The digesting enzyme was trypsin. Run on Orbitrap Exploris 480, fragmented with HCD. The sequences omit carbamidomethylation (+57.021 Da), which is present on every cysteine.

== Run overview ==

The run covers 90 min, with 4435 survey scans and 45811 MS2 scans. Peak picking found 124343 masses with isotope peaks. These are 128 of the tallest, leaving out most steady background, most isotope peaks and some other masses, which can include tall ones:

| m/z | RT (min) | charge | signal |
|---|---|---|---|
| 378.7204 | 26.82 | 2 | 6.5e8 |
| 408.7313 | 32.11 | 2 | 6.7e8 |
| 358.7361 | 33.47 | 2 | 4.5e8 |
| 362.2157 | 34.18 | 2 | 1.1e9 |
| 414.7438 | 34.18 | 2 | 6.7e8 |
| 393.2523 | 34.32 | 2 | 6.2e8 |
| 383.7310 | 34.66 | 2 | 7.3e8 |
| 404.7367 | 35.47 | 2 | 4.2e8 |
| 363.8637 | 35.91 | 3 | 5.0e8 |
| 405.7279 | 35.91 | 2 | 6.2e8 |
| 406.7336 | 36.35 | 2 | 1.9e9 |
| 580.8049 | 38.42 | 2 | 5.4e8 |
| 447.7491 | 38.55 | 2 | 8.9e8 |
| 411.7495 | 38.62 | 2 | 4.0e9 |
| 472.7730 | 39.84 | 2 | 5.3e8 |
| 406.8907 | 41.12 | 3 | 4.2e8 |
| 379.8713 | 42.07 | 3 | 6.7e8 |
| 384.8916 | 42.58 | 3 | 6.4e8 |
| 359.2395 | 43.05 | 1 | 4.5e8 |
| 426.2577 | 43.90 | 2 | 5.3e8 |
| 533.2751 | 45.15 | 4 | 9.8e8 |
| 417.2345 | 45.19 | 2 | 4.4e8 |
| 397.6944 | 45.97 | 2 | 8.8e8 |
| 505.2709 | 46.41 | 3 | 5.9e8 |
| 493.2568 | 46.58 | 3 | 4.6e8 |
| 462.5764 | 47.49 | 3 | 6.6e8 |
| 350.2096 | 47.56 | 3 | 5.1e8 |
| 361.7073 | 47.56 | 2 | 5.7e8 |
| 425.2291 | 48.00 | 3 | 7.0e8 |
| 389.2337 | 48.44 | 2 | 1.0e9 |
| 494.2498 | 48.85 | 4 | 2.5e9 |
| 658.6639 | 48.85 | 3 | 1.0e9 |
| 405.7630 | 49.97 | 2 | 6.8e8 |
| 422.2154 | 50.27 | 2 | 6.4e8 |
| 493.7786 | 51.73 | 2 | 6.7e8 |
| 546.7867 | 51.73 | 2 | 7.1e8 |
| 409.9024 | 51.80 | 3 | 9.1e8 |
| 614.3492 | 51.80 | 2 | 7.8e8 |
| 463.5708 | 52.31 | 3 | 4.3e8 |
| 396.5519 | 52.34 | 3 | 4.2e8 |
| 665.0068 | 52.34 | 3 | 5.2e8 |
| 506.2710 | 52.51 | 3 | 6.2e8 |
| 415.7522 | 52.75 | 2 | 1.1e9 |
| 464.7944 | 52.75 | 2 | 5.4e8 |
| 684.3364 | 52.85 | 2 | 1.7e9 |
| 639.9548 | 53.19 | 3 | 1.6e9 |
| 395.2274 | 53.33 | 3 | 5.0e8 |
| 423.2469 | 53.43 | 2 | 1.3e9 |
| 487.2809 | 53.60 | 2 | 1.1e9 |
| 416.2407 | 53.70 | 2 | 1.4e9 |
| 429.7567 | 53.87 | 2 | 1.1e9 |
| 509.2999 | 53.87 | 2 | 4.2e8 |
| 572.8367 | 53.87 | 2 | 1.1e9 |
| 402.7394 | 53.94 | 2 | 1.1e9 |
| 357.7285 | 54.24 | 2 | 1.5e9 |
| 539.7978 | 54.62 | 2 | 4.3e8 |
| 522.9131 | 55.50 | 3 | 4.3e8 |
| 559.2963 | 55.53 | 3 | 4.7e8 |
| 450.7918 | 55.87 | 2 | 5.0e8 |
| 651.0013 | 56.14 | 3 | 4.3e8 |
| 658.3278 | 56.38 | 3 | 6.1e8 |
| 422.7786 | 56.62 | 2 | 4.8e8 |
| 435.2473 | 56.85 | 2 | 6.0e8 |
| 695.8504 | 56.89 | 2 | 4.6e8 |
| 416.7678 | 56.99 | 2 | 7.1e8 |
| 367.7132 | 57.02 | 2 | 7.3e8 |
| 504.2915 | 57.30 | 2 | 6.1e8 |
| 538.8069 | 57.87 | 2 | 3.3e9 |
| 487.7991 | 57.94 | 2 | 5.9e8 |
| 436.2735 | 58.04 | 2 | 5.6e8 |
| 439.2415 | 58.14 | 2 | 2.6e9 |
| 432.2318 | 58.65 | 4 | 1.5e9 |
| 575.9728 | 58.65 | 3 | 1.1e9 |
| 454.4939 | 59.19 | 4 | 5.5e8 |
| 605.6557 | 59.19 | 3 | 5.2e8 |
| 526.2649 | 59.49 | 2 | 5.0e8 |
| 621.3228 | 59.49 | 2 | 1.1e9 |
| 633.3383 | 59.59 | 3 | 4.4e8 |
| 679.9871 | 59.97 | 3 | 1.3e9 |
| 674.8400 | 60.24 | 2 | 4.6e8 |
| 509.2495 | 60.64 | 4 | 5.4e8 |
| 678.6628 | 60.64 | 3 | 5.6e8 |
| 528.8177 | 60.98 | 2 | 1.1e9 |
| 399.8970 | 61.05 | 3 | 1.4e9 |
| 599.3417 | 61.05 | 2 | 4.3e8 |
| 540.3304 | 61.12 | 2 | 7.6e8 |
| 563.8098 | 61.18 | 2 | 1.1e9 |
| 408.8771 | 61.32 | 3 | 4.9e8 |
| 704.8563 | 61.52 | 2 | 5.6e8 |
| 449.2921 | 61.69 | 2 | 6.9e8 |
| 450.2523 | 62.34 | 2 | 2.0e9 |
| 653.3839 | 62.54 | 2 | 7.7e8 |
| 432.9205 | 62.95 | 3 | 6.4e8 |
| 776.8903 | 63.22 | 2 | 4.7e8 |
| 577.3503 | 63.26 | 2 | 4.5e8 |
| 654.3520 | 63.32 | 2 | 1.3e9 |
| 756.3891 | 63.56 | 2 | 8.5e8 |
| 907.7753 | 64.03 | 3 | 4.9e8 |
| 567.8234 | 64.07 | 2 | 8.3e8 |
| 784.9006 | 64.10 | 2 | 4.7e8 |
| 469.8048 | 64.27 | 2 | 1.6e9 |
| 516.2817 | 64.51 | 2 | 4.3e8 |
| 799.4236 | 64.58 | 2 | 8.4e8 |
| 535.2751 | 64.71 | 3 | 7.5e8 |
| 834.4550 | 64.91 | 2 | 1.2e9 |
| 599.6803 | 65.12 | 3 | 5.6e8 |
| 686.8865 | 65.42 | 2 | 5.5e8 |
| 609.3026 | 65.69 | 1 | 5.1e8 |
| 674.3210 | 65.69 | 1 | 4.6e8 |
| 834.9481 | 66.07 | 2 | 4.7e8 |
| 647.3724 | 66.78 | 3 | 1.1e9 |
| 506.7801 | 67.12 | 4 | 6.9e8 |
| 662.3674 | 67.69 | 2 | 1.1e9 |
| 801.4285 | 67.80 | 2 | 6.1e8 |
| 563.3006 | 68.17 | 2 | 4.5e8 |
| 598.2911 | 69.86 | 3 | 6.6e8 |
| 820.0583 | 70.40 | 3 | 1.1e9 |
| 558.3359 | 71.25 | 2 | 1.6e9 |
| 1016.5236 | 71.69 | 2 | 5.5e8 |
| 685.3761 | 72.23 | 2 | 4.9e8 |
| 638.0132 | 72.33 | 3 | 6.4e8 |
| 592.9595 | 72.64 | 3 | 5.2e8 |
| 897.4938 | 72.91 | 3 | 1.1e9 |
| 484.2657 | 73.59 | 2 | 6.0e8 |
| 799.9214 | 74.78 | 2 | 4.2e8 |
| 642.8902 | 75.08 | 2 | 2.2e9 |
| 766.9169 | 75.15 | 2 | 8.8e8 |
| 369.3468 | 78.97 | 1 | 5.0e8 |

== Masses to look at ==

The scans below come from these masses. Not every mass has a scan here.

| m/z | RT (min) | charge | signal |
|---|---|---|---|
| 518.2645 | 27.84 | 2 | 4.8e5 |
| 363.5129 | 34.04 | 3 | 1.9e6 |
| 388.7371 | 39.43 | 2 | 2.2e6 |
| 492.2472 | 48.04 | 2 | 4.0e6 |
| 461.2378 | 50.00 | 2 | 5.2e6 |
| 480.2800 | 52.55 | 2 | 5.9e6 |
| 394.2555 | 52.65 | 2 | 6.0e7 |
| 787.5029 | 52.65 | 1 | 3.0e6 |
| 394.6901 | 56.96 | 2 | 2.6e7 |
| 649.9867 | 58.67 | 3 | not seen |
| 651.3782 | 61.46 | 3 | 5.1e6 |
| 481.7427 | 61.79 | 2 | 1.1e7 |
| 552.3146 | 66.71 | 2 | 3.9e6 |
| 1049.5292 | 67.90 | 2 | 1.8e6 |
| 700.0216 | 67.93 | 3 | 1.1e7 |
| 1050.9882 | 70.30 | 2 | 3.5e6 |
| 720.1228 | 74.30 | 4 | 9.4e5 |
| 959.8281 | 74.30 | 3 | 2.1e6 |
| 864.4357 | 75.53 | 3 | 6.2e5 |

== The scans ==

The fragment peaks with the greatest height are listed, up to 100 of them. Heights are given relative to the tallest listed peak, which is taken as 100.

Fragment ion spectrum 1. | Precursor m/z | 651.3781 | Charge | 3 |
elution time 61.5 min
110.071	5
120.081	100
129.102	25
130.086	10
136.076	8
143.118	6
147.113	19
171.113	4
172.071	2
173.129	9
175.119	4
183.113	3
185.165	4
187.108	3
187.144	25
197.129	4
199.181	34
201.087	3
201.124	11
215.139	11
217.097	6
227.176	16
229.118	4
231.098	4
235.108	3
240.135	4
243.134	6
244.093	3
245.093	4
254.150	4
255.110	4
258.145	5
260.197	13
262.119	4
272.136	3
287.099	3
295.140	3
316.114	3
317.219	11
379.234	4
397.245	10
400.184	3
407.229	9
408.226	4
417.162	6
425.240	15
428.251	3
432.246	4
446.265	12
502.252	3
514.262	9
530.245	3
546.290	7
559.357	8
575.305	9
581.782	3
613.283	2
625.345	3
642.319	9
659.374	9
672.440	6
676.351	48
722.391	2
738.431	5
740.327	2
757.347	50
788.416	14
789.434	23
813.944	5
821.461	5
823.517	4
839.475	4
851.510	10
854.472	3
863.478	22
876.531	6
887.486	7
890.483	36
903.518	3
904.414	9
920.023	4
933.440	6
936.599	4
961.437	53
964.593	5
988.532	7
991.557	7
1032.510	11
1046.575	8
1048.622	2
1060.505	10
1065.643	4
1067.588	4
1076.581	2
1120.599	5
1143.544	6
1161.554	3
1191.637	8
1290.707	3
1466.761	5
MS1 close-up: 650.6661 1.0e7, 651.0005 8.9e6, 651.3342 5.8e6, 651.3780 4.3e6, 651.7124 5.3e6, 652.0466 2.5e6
Assignments:
ion	m/z
y1+	147.11
y2+	260.20
y4+	432.25
y5+	546.29
y6+	659.37
y7+	788.42
y8+	887.49
y9+	988.53
y16++	813.94
y17++	863.48
y18++	920.02
b2+	227.18
b9+	851.51
b10+	964.59
b11+	1065.64
b18++	903.52
y1-H2O+	129.10
y1-NH3+	130.09
y17-H2O++	854.47
b11-NH3+	1048.62
a2+	199.18
a9+	823.52
a10+	936.60
int. NGD	287.10
int. LNGD	400.18
Call: LLVGRPGSALTVELNGDIK
P(correct): 99%
Looks chimeric with: DRIEQDFGVTITEEGIK (3+), giving b2+ 272.14, y3+ 317.22, y4+ 446.27, b4+ 514.26, y5+ 575.31, b5+ 642.32, y6+ 676.35, b6+ 757.35, y7+ 789.43, y8+ 890.48, b7+ 904.41, b8+ 961.44, y10+ 1046.58, b9+ 1060.51, b10+ 1161.55

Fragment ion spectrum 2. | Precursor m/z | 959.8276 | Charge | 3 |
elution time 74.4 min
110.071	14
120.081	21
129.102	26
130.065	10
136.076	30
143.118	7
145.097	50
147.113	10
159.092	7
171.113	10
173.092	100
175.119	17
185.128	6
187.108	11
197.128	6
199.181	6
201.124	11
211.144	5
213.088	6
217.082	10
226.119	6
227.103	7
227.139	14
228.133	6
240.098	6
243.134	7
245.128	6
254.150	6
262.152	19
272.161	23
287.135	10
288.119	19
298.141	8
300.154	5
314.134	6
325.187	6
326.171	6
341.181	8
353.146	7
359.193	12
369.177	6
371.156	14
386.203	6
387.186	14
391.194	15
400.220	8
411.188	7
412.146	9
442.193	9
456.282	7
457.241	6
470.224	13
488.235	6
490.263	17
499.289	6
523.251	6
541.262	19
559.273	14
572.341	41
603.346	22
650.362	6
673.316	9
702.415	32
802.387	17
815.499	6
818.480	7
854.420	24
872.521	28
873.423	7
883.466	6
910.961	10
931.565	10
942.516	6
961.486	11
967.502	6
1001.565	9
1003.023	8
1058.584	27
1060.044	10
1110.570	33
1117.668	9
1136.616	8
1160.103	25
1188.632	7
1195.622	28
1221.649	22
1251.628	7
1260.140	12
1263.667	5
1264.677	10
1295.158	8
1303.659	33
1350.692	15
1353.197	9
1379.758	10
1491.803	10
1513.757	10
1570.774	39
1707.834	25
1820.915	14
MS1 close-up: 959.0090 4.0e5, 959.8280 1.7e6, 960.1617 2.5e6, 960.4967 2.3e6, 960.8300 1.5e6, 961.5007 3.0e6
Assignments:
ion	m/z
y1+	175.12
y2+	262.15
y3+	391.19
y4+	490.26
y5+	603.35
y6+	702.42
y7+	815.50
y8+	872.52
y9+	1001.57
y10+	1058.58
y11+	1221.65
y12+	1350.69
y13+	1513.76
y14+	1570.77
y15+	1707.83
y15++	854.42
y16+	1820.92
y16++	910.96
y17++	967.50
y18++	1003.02
y19++	1060.04
y20++	1110.57
y21++	1160.10
y22++	1195.62
y23++	1260.14
y24++	1303.66
y25++	1353.20
b2+	173.09
b3+	272.16
b4+	359.19
b5+	488.24
b6+	559.27
y23-NH3++	1251.63
b3-H2O+	254.15
b4-H2O+	341.18
b5-H2O+	470.22
b6-H2O+	541.26
a2+	145.10
int. AV-CO	143.12
int. AV	171.11
int. AI	185.13
int. VS	187.11
int. VT	201.12
int. SE	217.08
int. TNA	287.14
int. SEA	288.12
int. EAV	300.15
int. AVTN	386.20
int. AVSE	387.19
int. TNAI	400.22
immonium H	110.07
immonium Y	136.08
Call: TAVSEAVTNAIIHGYEYGEGIVIVESR
P(correct): 99%

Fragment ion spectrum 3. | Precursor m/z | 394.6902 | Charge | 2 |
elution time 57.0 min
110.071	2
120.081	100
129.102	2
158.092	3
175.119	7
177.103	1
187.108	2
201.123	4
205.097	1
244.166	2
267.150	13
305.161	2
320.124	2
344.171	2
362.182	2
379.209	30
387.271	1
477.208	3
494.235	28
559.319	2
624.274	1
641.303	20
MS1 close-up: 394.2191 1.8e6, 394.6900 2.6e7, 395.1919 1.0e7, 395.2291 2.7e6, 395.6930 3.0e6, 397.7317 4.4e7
Assignments: no assignments
Call: unassigned

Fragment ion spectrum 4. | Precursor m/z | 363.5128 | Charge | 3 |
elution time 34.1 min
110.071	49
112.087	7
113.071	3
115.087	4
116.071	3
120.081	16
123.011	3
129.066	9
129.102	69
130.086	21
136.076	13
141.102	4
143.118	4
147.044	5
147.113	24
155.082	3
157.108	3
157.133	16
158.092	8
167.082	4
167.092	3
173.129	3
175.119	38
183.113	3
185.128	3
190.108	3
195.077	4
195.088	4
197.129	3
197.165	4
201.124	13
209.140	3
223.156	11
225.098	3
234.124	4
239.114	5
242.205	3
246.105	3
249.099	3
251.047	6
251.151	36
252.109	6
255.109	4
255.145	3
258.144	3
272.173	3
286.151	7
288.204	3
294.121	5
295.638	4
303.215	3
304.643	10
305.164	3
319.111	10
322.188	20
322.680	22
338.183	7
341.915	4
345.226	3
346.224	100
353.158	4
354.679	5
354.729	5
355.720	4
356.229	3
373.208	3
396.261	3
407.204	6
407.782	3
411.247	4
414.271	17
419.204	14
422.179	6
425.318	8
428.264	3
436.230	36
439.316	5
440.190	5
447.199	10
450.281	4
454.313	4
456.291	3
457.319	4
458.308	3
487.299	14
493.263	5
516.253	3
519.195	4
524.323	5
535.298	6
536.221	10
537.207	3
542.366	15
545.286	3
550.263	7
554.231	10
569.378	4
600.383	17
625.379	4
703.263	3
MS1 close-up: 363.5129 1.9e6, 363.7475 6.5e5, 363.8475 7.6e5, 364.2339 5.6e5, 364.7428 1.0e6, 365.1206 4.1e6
Assignments:
ion	m/z
y1+	175.12
y2+	322.19
y3+	436.23
y4+	535.30
y9++	516.25
b3+	252.11
b4+	353.16
b5+	440.19
b6+	554.23
y1-H2O+	157.11
y1-NH3+	158.09
y2-NH3+	305.16
y3-NH3+	419.20
b5-H2O+	422.18
b6-H2O+	536.22
b6-NH3+	537.21
immonium H	110.07
immonium R-NH3	112.09
immonium F	120.08
Call: GGHTSNVNFR
P(correct): 99%

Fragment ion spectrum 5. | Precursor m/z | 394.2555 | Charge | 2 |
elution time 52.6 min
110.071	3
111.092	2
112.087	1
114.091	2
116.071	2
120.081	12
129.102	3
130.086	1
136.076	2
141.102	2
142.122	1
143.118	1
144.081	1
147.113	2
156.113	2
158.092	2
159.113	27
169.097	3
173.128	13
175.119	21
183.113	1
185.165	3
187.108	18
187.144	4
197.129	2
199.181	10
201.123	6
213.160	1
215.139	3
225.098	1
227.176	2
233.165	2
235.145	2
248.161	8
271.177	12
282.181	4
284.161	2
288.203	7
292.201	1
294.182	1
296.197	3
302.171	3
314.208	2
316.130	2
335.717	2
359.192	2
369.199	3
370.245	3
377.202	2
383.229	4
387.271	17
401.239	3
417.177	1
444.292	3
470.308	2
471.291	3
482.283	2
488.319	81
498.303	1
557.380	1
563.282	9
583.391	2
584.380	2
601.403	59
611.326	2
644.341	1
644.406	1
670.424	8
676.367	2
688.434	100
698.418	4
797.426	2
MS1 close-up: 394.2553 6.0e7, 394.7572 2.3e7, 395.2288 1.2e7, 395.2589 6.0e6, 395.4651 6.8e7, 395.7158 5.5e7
Assignments:
ion	m/z
y1+	175.12
y2+	288.20
y3+	387.27
y4+	488.32
y5+	601.40
y6+	688.43
b2+	187.11
b4+	401.24
y1-NH3+	158.09
y2-NH3+	271.18
y3-NH3+	370.25
y4-H2O+	470.31
y4-NH3+	471.29
y5-H2O+	583.39
y5-NH3+	584.38
y5-H2O++	292.20
y6-H2O+	670.42
y6-H2O++	335.72
b2-H2O+	169.10
b3-H2O+	282.18
b4-H2O+	383.23
a2+	159.11
int. SI-CO	173.13
int. SI-H2O	183.11
int. VI-CO	185.17
int. IT-CO	187.14
int. IT-H2O	197.13
int. SI	201.12
int. VI	213.16
int. IT	215.14
int. SIT-H2O	284.16
int. ITV-H2O	296.20
int. SIT	302.17
int. ITV	314.21
immonium R-NH3	112.09
Call: VSITVIR
P(correct): 98%

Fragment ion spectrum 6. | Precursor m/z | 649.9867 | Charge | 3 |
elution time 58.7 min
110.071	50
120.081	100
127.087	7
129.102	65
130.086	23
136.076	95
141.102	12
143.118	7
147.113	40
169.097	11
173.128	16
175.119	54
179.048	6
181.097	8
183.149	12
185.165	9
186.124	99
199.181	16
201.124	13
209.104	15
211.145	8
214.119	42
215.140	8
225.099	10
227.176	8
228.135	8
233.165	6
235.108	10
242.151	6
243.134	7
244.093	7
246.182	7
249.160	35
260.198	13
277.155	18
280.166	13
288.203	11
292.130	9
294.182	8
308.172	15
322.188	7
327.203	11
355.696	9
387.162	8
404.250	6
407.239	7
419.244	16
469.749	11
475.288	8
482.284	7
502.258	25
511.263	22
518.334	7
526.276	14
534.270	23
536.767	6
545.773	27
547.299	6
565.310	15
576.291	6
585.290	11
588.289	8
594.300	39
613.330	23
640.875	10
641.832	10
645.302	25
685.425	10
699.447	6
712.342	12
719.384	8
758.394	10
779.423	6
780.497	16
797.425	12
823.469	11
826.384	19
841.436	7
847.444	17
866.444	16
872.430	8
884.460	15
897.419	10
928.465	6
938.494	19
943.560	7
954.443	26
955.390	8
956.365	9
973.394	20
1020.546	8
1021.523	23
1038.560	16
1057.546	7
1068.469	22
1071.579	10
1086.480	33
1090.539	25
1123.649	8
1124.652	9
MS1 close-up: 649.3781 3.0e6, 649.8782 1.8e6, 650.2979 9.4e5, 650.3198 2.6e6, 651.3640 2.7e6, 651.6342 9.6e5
Assignments:
ion	m/z
y1+	175.12
y2+	322.19
y4+	526.28
y6+	712.34
y7+	826.38
y8+	897.42
y9+	954.44
b2+	209.10
b3+	308.17
b4+	407.24
b6+	565.31
b8+	719.38
b10+	847.44
b6-H2O+	547.30
int. GEG	244.09
immonium H	110.07
immonium F	120.08
Call: AHVVGTPGAGFGANGEGFFR
P(correct): 99%

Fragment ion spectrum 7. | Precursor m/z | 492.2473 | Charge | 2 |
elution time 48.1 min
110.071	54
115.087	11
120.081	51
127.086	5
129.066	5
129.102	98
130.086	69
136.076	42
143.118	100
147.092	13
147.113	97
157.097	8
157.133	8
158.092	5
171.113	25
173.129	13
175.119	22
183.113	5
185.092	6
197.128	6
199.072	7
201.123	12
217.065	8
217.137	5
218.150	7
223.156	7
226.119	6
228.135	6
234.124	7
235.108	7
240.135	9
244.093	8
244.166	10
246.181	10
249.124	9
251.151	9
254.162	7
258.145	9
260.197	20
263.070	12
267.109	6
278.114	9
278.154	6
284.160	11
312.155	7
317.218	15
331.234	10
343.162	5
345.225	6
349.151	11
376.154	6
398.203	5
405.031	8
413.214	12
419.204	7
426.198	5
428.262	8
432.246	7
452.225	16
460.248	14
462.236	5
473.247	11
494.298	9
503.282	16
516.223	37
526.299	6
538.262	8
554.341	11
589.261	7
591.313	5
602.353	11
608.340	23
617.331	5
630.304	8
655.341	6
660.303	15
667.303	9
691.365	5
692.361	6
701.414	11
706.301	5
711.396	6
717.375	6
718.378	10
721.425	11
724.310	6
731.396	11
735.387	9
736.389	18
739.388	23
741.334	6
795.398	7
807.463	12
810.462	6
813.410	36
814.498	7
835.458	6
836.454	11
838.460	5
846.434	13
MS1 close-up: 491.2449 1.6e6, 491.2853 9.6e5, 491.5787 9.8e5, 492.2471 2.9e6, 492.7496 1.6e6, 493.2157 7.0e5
Assignments:
ion	m/z
y1+	147.11
y2+	260.20
y3+	331.23
y4+	494.30
y5+	608.34
y6+	721.43
y7+	836.45
b2+	263.07
b3+	376.15
y1-H2O+	129.10
y1-NH3+	130.09
y5-NH3+	591.31
b2-CH4SO+	199.07
b3-CH4SO+	312.16
b4-CH4SO+	426.20
b5-CH4SO+	589.26
b6-CH4SO+	660.30
precursor-CH4SO++	460.25
int. DIN	343.16
int. NYA	349.15
int. INYA	462.24
immonium Y	136.08
Call: M(ox)DINYAIK
P(correct): 99%
Looks chimeric with: RPM(ox)DPQEVADGLK (3+), giving b2+ 254.16, y3+ 317.22, y4+ 432.25, y5+ 503.28, b4+ 516.22, y6+ 602.35, y7+ 731.40, b6+ 741.33

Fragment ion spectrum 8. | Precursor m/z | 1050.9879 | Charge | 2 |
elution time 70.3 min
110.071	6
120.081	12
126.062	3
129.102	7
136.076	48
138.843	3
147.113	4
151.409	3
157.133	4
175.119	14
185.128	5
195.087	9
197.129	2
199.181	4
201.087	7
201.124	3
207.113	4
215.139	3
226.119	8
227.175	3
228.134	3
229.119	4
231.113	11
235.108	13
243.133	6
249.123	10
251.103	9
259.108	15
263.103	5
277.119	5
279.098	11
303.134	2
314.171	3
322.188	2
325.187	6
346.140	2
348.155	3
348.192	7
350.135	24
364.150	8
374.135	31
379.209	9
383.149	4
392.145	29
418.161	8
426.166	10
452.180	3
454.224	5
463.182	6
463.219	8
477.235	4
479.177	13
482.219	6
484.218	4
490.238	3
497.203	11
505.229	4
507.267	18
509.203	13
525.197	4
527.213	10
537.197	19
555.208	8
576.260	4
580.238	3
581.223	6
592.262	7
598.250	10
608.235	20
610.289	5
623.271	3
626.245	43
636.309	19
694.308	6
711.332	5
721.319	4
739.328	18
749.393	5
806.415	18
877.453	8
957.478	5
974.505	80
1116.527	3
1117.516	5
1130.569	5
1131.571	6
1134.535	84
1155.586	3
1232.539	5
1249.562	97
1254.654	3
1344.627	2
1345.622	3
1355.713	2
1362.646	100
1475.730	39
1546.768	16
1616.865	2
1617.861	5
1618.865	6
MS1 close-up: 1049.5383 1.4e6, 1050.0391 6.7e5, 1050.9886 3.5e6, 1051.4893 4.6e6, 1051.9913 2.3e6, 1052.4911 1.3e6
Assignments:
ion	m/z
y1+	175.12
y2+	322.19
y3+	379.21
y4+	507.27
y5+	636.31
y6+	749.39
y7+	806.42
y8+	877.45
y9+	974.51
y10+	1134.54
y11+	1249.56
y12+	1362.65
y13+	1475.73
y14+	1546.77
b2+	277.12
b3+	392.15
b4+	555.21
b5+	626.25
b6+	739.33
y4-NH3+	490.24
y9-NH3+	957.48
y10-H2O+	1116.53
y10-NH3+	1117.52
y11-NH3+	1232.54
y12-H2O+	1344.63
y12-NH3+	1345.62
b2-H2O+	259.11
b3-H2O+	374.14
b4-H2O+	537.20
b5-H2O+	608.24
b6-H2O+	721.32
a2+	249.12
a3+	364.15
a4+	527.21
a5+	598.25
a6+	711.33
int. AI-CO	157.13
int. AI	185.13
int. II-CO	199.18
int. ID-CO	201.12
int. YA-CO	207.11
int. IE-CO	215.14
int. PAG	226.12
int. II	227.18
int. ID	229.12
int. YA	235.11
int. IE	243.13
int. DY-CO	251.10
int. FD	263.10
int. DY	279.10
int. YAI	348.19
int. DYA	350.14
int. FDY	426.17
int. DYAI	463.22
int. FDYA	497.20
immonium F	120.08
immonium Y	136.08
Call: EFDYAIIDCPAGIEQGFR
P(correct): 99%

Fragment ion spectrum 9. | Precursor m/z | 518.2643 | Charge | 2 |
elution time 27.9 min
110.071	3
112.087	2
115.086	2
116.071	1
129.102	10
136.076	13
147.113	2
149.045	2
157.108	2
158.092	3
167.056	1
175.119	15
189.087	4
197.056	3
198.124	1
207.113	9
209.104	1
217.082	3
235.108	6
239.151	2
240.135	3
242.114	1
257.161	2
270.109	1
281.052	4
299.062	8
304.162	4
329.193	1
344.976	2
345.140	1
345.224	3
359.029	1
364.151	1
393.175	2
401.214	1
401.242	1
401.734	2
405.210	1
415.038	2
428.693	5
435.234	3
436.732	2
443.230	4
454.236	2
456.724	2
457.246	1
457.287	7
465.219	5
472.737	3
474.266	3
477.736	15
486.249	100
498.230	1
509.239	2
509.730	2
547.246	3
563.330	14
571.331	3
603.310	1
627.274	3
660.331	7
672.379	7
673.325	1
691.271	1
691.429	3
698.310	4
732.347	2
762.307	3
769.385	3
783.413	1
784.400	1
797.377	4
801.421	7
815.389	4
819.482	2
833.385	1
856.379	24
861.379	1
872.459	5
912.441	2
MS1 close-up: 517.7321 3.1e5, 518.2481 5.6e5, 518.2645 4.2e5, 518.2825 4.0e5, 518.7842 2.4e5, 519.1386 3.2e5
Assignments:
ion	m/z
y1+	147.11
y4+	457.29
y5+	571.33
y6+	672.38
y7+	801.42
y7++	401.21
y8+	872.46
y8++	436.73
b2+	235.11
b3+	364.15
y1-H2O+	129.10
y7-H2O+	783.41
y7-NH3+	784.40
a2+	207.11
immonium R-NH3	112.09
immonium Y	136.08
Call: YAETNPGRK
P(correct): 95%

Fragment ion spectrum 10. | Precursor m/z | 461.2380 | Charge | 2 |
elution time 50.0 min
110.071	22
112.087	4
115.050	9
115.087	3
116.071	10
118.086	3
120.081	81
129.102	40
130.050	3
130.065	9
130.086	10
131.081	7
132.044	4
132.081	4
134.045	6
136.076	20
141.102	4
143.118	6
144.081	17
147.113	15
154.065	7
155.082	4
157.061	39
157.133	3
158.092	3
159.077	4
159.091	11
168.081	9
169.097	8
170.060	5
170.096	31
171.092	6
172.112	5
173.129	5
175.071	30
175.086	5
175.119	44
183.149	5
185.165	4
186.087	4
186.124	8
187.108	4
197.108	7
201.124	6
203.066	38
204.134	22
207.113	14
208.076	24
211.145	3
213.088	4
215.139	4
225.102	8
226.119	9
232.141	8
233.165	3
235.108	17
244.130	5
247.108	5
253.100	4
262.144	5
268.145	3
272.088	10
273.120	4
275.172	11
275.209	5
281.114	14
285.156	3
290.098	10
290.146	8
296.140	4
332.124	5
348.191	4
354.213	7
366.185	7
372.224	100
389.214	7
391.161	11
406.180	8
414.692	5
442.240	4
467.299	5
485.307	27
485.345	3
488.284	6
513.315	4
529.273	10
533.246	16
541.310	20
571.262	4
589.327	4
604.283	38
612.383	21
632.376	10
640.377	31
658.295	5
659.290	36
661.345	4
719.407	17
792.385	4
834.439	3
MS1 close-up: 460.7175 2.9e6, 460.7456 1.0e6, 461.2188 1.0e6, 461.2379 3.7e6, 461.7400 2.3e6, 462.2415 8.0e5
Assignments:
ion	m/z
y1+	147.11
y2+	204.13
y3+	275.17
y4+	372.22
y5+	485.31
y6+	632.38
y7+	719.41
y8+	834.44
b2+	203.07
b3+	290.10
y1-H2O+	129.10
y1-NH3+	130.09
y2-H2O+	186.12
y2-NH3+	187.11
y4-H2O+	354.21
b3-H2O+	272.09
a2+	175.07
int. PAG	226.12
int. SFL	348.19
immonium F	120.08
Call: SDSFLPAGK
P(correct): 99%

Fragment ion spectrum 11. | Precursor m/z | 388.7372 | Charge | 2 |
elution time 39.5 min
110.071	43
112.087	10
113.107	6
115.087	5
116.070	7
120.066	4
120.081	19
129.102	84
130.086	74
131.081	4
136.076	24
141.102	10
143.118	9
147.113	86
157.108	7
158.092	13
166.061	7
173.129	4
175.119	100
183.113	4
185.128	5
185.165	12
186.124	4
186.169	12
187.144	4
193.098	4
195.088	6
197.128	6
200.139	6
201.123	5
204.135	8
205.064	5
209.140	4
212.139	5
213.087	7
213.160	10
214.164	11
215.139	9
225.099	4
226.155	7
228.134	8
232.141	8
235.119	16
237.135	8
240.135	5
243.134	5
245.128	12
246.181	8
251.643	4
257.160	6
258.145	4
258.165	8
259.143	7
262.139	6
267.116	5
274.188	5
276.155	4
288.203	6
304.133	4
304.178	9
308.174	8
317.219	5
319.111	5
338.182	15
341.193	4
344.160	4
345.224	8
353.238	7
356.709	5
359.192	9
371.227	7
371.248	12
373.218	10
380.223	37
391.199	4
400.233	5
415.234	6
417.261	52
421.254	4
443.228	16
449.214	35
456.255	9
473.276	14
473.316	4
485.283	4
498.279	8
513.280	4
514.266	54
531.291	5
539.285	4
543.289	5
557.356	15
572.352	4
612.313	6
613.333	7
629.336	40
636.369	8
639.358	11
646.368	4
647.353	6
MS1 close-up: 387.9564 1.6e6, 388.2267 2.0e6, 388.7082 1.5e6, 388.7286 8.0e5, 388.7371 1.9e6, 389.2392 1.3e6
Assignments: no assignments
Call: none found

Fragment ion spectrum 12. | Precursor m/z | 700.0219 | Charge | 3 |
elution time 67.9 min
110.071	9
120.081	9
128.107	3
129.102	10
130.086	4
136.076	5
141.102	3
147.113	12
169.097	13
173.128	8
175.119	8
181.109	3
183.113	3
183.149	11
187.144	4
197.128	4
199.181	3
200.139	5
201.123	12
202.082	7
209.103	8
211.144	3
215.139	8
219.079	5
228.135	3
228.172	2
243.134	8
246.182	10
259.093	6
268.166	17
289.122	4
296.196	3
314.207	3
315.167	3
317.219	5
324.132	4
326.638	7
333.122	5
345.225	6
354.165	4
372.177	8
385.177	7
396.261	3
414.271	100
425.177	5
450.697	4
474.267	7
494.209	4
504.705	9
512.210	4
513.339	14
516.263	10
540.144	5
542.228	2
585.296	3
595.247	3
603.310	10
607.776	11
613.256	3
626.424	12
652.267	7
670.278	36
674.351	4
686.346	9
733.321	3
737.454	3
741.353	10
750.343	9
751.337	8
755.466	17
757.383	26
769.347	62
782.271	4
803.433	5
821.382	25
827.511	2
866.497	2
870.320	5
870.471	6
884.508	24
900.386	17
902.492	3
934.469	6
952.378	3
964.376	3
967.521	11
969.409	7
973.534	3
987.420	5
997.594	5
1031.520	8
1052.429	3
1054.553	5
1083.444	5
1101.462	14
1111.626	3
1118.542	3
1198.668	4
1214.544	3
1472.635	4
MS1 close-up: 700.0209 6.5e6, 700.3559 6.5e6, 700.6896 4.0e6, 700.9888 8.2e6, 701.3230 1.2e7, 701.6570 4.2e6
Assignments:
ion	m/z
y1+	147.11
y2+	246.18
y3+	317.22
y4+	414.27
y5+	513.34
y6+	626.42
y7+	755.47
y8+	884.51
y9+	997.59
y10+	1111.63
y11+	1198.67
b2+	209.10
b3+	324.13
b4+	425.18
b5+	512.21
b6+	613.26
b7+	670.28
b8+	769.35
b8++	385.18
b9+	900.39
b9++	450.70
b10+	987.42
b10++	494.21
b11+	1101.46
b12+	1214.54
b12++	607.78
b14+	1472.64
y1-H2O+	129.10
y1-NH3+	130.09
y2-H2O+	228.17
y4-H2O+	396.26
y7-H2O+	737.45
y8-H2O+	866.50
b6-H2O+	595.25
b7-H2O+	652.27
b7-H2O++	326.64
b8-H2O+	751.34
b10-H2O+	969.41
b11-H2O+	1083.44
b11-H2O++	542.23
a2+	181.11
a8+	741.35
int. PA-CO	141.10
int. PA	169.10
int. VP	197.13
int. NL-CO	200.14
int. SN	202.08
int. LE-CO	215.14
int. MS	219.08
int. NL	228.14
int. LE	243.13
int. EE	259.09
int. VPA	268.17
int. SNL	315.17
int. MSN	333.12
int. LEE-H2O	354.17
int. LEE	372.18
immonium H	110.07
Call: HADTSTGVMSNLEELVPAVK
P(correct): 99%

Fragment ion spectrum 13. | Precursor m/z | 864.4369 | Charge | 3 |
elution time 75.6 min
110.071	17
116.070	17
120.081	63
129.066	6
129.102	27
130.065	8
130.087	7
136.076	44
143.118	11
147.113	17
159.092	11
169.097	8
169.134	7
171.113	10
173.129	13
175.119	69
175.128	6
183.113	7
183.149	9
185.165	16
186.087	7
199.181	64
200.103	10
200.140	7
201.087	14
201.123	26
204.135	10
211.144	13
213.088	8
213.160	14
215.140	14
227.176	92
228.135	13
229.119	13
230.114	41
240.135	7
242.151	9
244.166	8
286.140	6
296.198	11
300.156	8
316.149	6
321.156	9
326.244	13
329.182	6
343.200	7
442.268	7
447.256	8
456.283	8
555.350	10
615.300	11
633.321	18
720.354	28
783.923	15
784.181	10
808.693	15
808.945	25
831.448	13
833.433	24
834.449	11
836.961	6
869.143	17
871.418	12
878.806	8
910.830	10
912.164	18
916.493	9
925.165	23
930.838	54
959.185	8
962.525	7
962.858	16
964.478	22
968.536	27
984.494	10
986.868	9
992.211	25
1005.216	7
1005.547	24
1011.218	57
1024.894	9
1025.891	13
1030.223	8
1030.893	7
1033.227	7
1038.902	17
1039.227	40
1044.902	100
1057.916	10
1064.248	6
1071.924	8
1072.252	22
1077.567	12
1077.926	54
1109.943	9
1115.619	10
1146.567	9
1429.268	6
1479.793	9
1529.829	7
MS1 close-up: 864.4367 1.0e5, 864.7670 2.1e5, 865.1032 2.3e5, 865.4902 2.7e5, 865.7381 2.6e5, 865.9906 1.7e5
Assignments:
ion	m/z
y1+	147.11
y2+	204.14
y5+	447.26
y7+	633.32
y8+	720.35
y9+	833.43
y10+	964.48
y11+	1077.57
y24++	1146.57
b2+	201.09
b3+	300.16
b6+	615.30
b9+	871.42
b10+	984.49
y1-H2O+	129.10
y1-NH3+	130.09
y4-NH3+	329.18
Call: AEVTDVANAILDGSSAIMLSGETAAGK
P(correct): 90%

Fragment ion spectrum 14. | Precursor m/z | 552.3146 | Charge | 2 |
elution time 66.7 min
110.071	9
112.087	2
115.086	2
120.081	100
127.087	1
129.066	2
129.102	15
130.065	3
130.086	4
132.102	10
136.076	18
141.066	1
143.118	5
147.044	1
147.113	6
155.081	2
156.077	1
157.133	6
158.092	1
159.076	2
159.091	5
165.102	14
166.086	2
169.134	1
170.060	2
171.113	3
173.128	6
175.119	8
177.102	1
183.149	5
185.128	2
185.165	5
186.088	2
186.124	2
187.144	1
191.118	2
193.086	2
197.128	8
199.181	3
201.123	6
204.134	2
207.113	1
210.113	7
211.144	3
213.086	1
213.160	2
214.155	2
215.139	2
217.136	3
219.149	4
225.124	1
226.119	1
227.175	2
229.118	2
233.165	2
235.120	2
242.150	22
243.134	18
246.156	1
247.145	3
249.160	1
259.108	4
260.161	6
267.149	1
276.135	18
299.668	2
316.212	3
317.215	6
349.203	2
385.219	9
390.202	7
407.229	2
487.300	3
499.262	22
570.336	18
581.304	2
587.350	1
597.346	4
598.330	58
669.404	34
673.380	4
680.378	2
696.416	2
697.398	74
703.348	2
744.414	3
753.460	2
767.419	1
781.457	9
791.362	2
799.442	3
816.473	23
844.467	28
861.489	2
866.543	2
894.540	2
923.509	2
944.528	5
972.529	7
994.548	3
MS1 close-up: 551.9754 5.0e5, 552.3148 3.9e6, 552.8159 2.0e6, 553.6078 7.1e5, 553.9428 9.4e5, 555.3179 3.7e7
Assignments:
ion	m/z
y1+	132.10
y2+	260.16
y3+	407.23
b3+	385.22
b4+	499.26
b5+	598.33
b5++	299.67
b6+	697.40
b6++	349.20
b7+	844.47
b8+	972.53
y2-H2O+	242.15
y2-NH3+	243.13
y3-NH3+	390.20
b5-NH3+	581.30
b6-NH3+	680.38
a5+	570.34
a6+	669.40
a7+	816.47
a8+	944.53
int. LD-CO	201.12
int. VF-CO	219.15
int. LD	229.12
int. VF	247.15
int. FQ	276.14
immonium R-NH3	112.09
immonium F	120.08
Call: RLDNVVFQL
P(correct): 99%

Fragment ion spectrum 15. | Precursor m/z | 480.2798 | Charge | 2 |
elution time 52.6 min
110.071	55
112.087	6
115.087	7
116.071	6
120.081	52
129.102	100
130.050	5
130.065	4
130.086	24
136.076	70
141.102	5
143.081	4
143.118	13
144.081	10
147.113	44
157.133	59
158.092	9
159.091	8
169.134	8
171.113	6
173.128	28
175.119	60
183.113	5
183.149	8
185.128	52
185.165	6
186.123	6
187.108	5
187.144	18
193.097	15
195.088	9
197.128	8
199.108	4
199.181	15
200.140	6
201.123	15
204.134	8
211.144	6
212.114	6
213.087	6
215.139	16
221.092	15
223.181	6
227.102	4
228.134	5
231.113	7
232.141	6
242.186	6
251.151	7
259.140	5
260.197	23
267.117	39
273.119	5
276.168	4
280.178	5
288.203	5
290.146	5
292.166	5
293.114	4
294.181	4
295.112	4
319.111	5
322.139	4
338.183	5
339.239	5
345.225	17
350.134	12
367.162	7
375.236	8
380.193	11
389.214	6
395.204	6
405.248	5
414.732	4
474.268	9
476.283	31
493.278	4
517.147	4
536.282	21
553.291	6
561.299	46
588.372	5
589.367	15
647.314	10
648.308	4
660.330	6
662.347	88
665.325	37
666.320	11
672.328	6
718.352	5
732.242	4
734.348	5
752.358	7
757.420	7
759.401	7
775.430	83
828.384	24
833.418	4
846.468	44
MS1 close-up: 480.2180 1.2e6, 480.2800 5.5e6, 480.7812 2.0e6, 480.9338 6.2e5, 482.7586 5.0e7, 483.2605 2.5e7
Assignments:
ion	m/z
y1+	175.12
y2+	288.20
y3+	345.23
y4+	474.27
y5+	561.30
y6+	662.35
y7+	775.43
y8+	846.47
b2+	185.13
y1-NH3+	158.09
y7-H2O+	757.42
y8-H2O++	414.73
a2+	157.13
immonium R-NH3	112.09
Call: LALTSEGIR
P(correct): 99%
Looks chimeric with: MYEFVDR (2+), giving y2+ 290.15, b2+ 295.11, y3+ 389.21, y4+ 536.28, y5+ 665.33, y6+ 828.38

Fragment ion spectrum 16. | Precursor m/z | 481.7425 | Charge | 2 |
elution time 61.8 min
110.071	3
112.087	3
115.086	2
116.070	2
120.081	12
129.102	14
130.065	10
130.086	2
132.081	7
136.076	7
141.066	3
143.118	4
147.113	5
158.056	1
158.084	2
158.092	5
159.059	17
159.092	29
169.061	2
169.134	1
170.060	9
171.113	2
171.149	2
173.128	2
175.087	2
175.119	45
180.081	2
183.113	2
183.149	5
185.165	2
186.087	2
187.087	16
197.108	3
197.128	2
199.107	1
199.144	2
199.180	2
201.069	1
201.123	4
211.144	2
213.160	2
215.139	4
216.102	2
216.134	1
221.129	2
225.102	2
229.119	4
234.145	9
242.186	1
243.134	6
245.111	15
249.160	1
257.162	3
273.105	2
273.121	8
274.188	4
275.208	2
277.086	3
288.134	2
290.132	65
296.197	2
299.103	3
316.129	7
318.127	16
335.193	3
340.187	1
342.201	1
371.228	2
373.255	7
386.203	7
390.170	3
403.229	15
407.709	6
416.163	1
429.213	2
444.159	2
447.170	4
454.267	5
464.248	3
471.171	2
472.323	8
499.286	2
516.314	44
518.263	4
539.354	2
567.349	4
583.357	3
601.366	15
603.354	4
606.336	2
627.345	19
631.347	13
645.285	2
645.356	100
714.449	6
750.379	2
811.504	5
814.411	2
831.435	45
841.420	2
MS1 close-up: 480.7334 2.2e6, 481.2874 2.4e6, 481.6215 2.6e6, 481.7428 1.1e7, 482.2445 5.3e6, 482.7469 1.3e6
Assignments:
ion	m/z
y1+	175.12
y3+	403.23
y4+	516.31
y5+	645.36
y6+	831.44
b2+	318.13
b3+	447.17
y1-NH3+	158.09
y2-NH3+	273.12
y3-NH3+	386.20
y4-NH3+	499.29
y5-H2O+	627.35
y6-NH3+	814.41
y6-NH3++	407.71
a2+	290.13
int. LD-CO	201.12
int. EI-CO	215.14
int. LD	229.12
int. EI	243.13
int. WE-CO	288.13
int. WE	316.13
int. ILD	342.20
int. WEI	429.21
immonium R-NH3	112.09
immonium W	159.09
Call: MWEILDR
P(correct): 90%
Other possibilities: MWEIVER (5%)

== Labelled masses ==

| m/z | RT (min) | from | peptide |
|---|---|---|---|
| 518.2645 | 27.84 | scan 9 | YAETNPGRK |
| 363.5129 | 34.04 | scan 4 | GGHTSNVNFR |
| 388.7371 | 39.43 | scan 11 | unknown |
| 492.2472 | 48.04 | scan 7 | M(ox)DINYAIK |
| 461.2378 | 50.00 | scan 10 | SDSFLPAGK |
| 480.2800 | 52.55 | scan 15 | LALTSEGIR |
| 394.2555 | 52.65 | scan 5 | VSITVIR |
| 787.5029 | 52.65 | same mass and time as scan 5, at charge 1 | VSITVIR |
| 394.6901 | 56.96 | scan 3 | unknown |
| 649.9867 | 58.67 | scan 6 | AHVVGTPGAGFGANGEGFFR |
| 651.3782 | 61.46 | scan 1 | LLVGRPGSALTVELNGDIK |
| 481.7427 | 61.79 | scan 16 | MWEILDR |
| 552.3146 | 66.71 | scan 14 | RLDNVVFQL |
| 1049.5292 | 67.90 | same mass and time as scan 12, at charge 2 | HADTSTGVMSNLEELVPAVK |
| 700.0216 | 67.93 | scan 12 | HADTSTGVMSNLEELVPAVK |
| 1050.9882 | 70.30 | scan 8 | EFDYAIIDCPAGIEQGFR |
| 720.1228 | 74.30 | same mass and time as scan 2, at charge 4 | TAVSEAVTNAIIHGYEYGEGIVIVESR |
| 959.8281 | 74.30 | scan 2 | TAVSEAVTNAIIHGYEYGEGIVIVESR |
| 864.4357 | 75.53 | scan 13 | AEVTDVANAILDGSSAIMLSGETAAGK |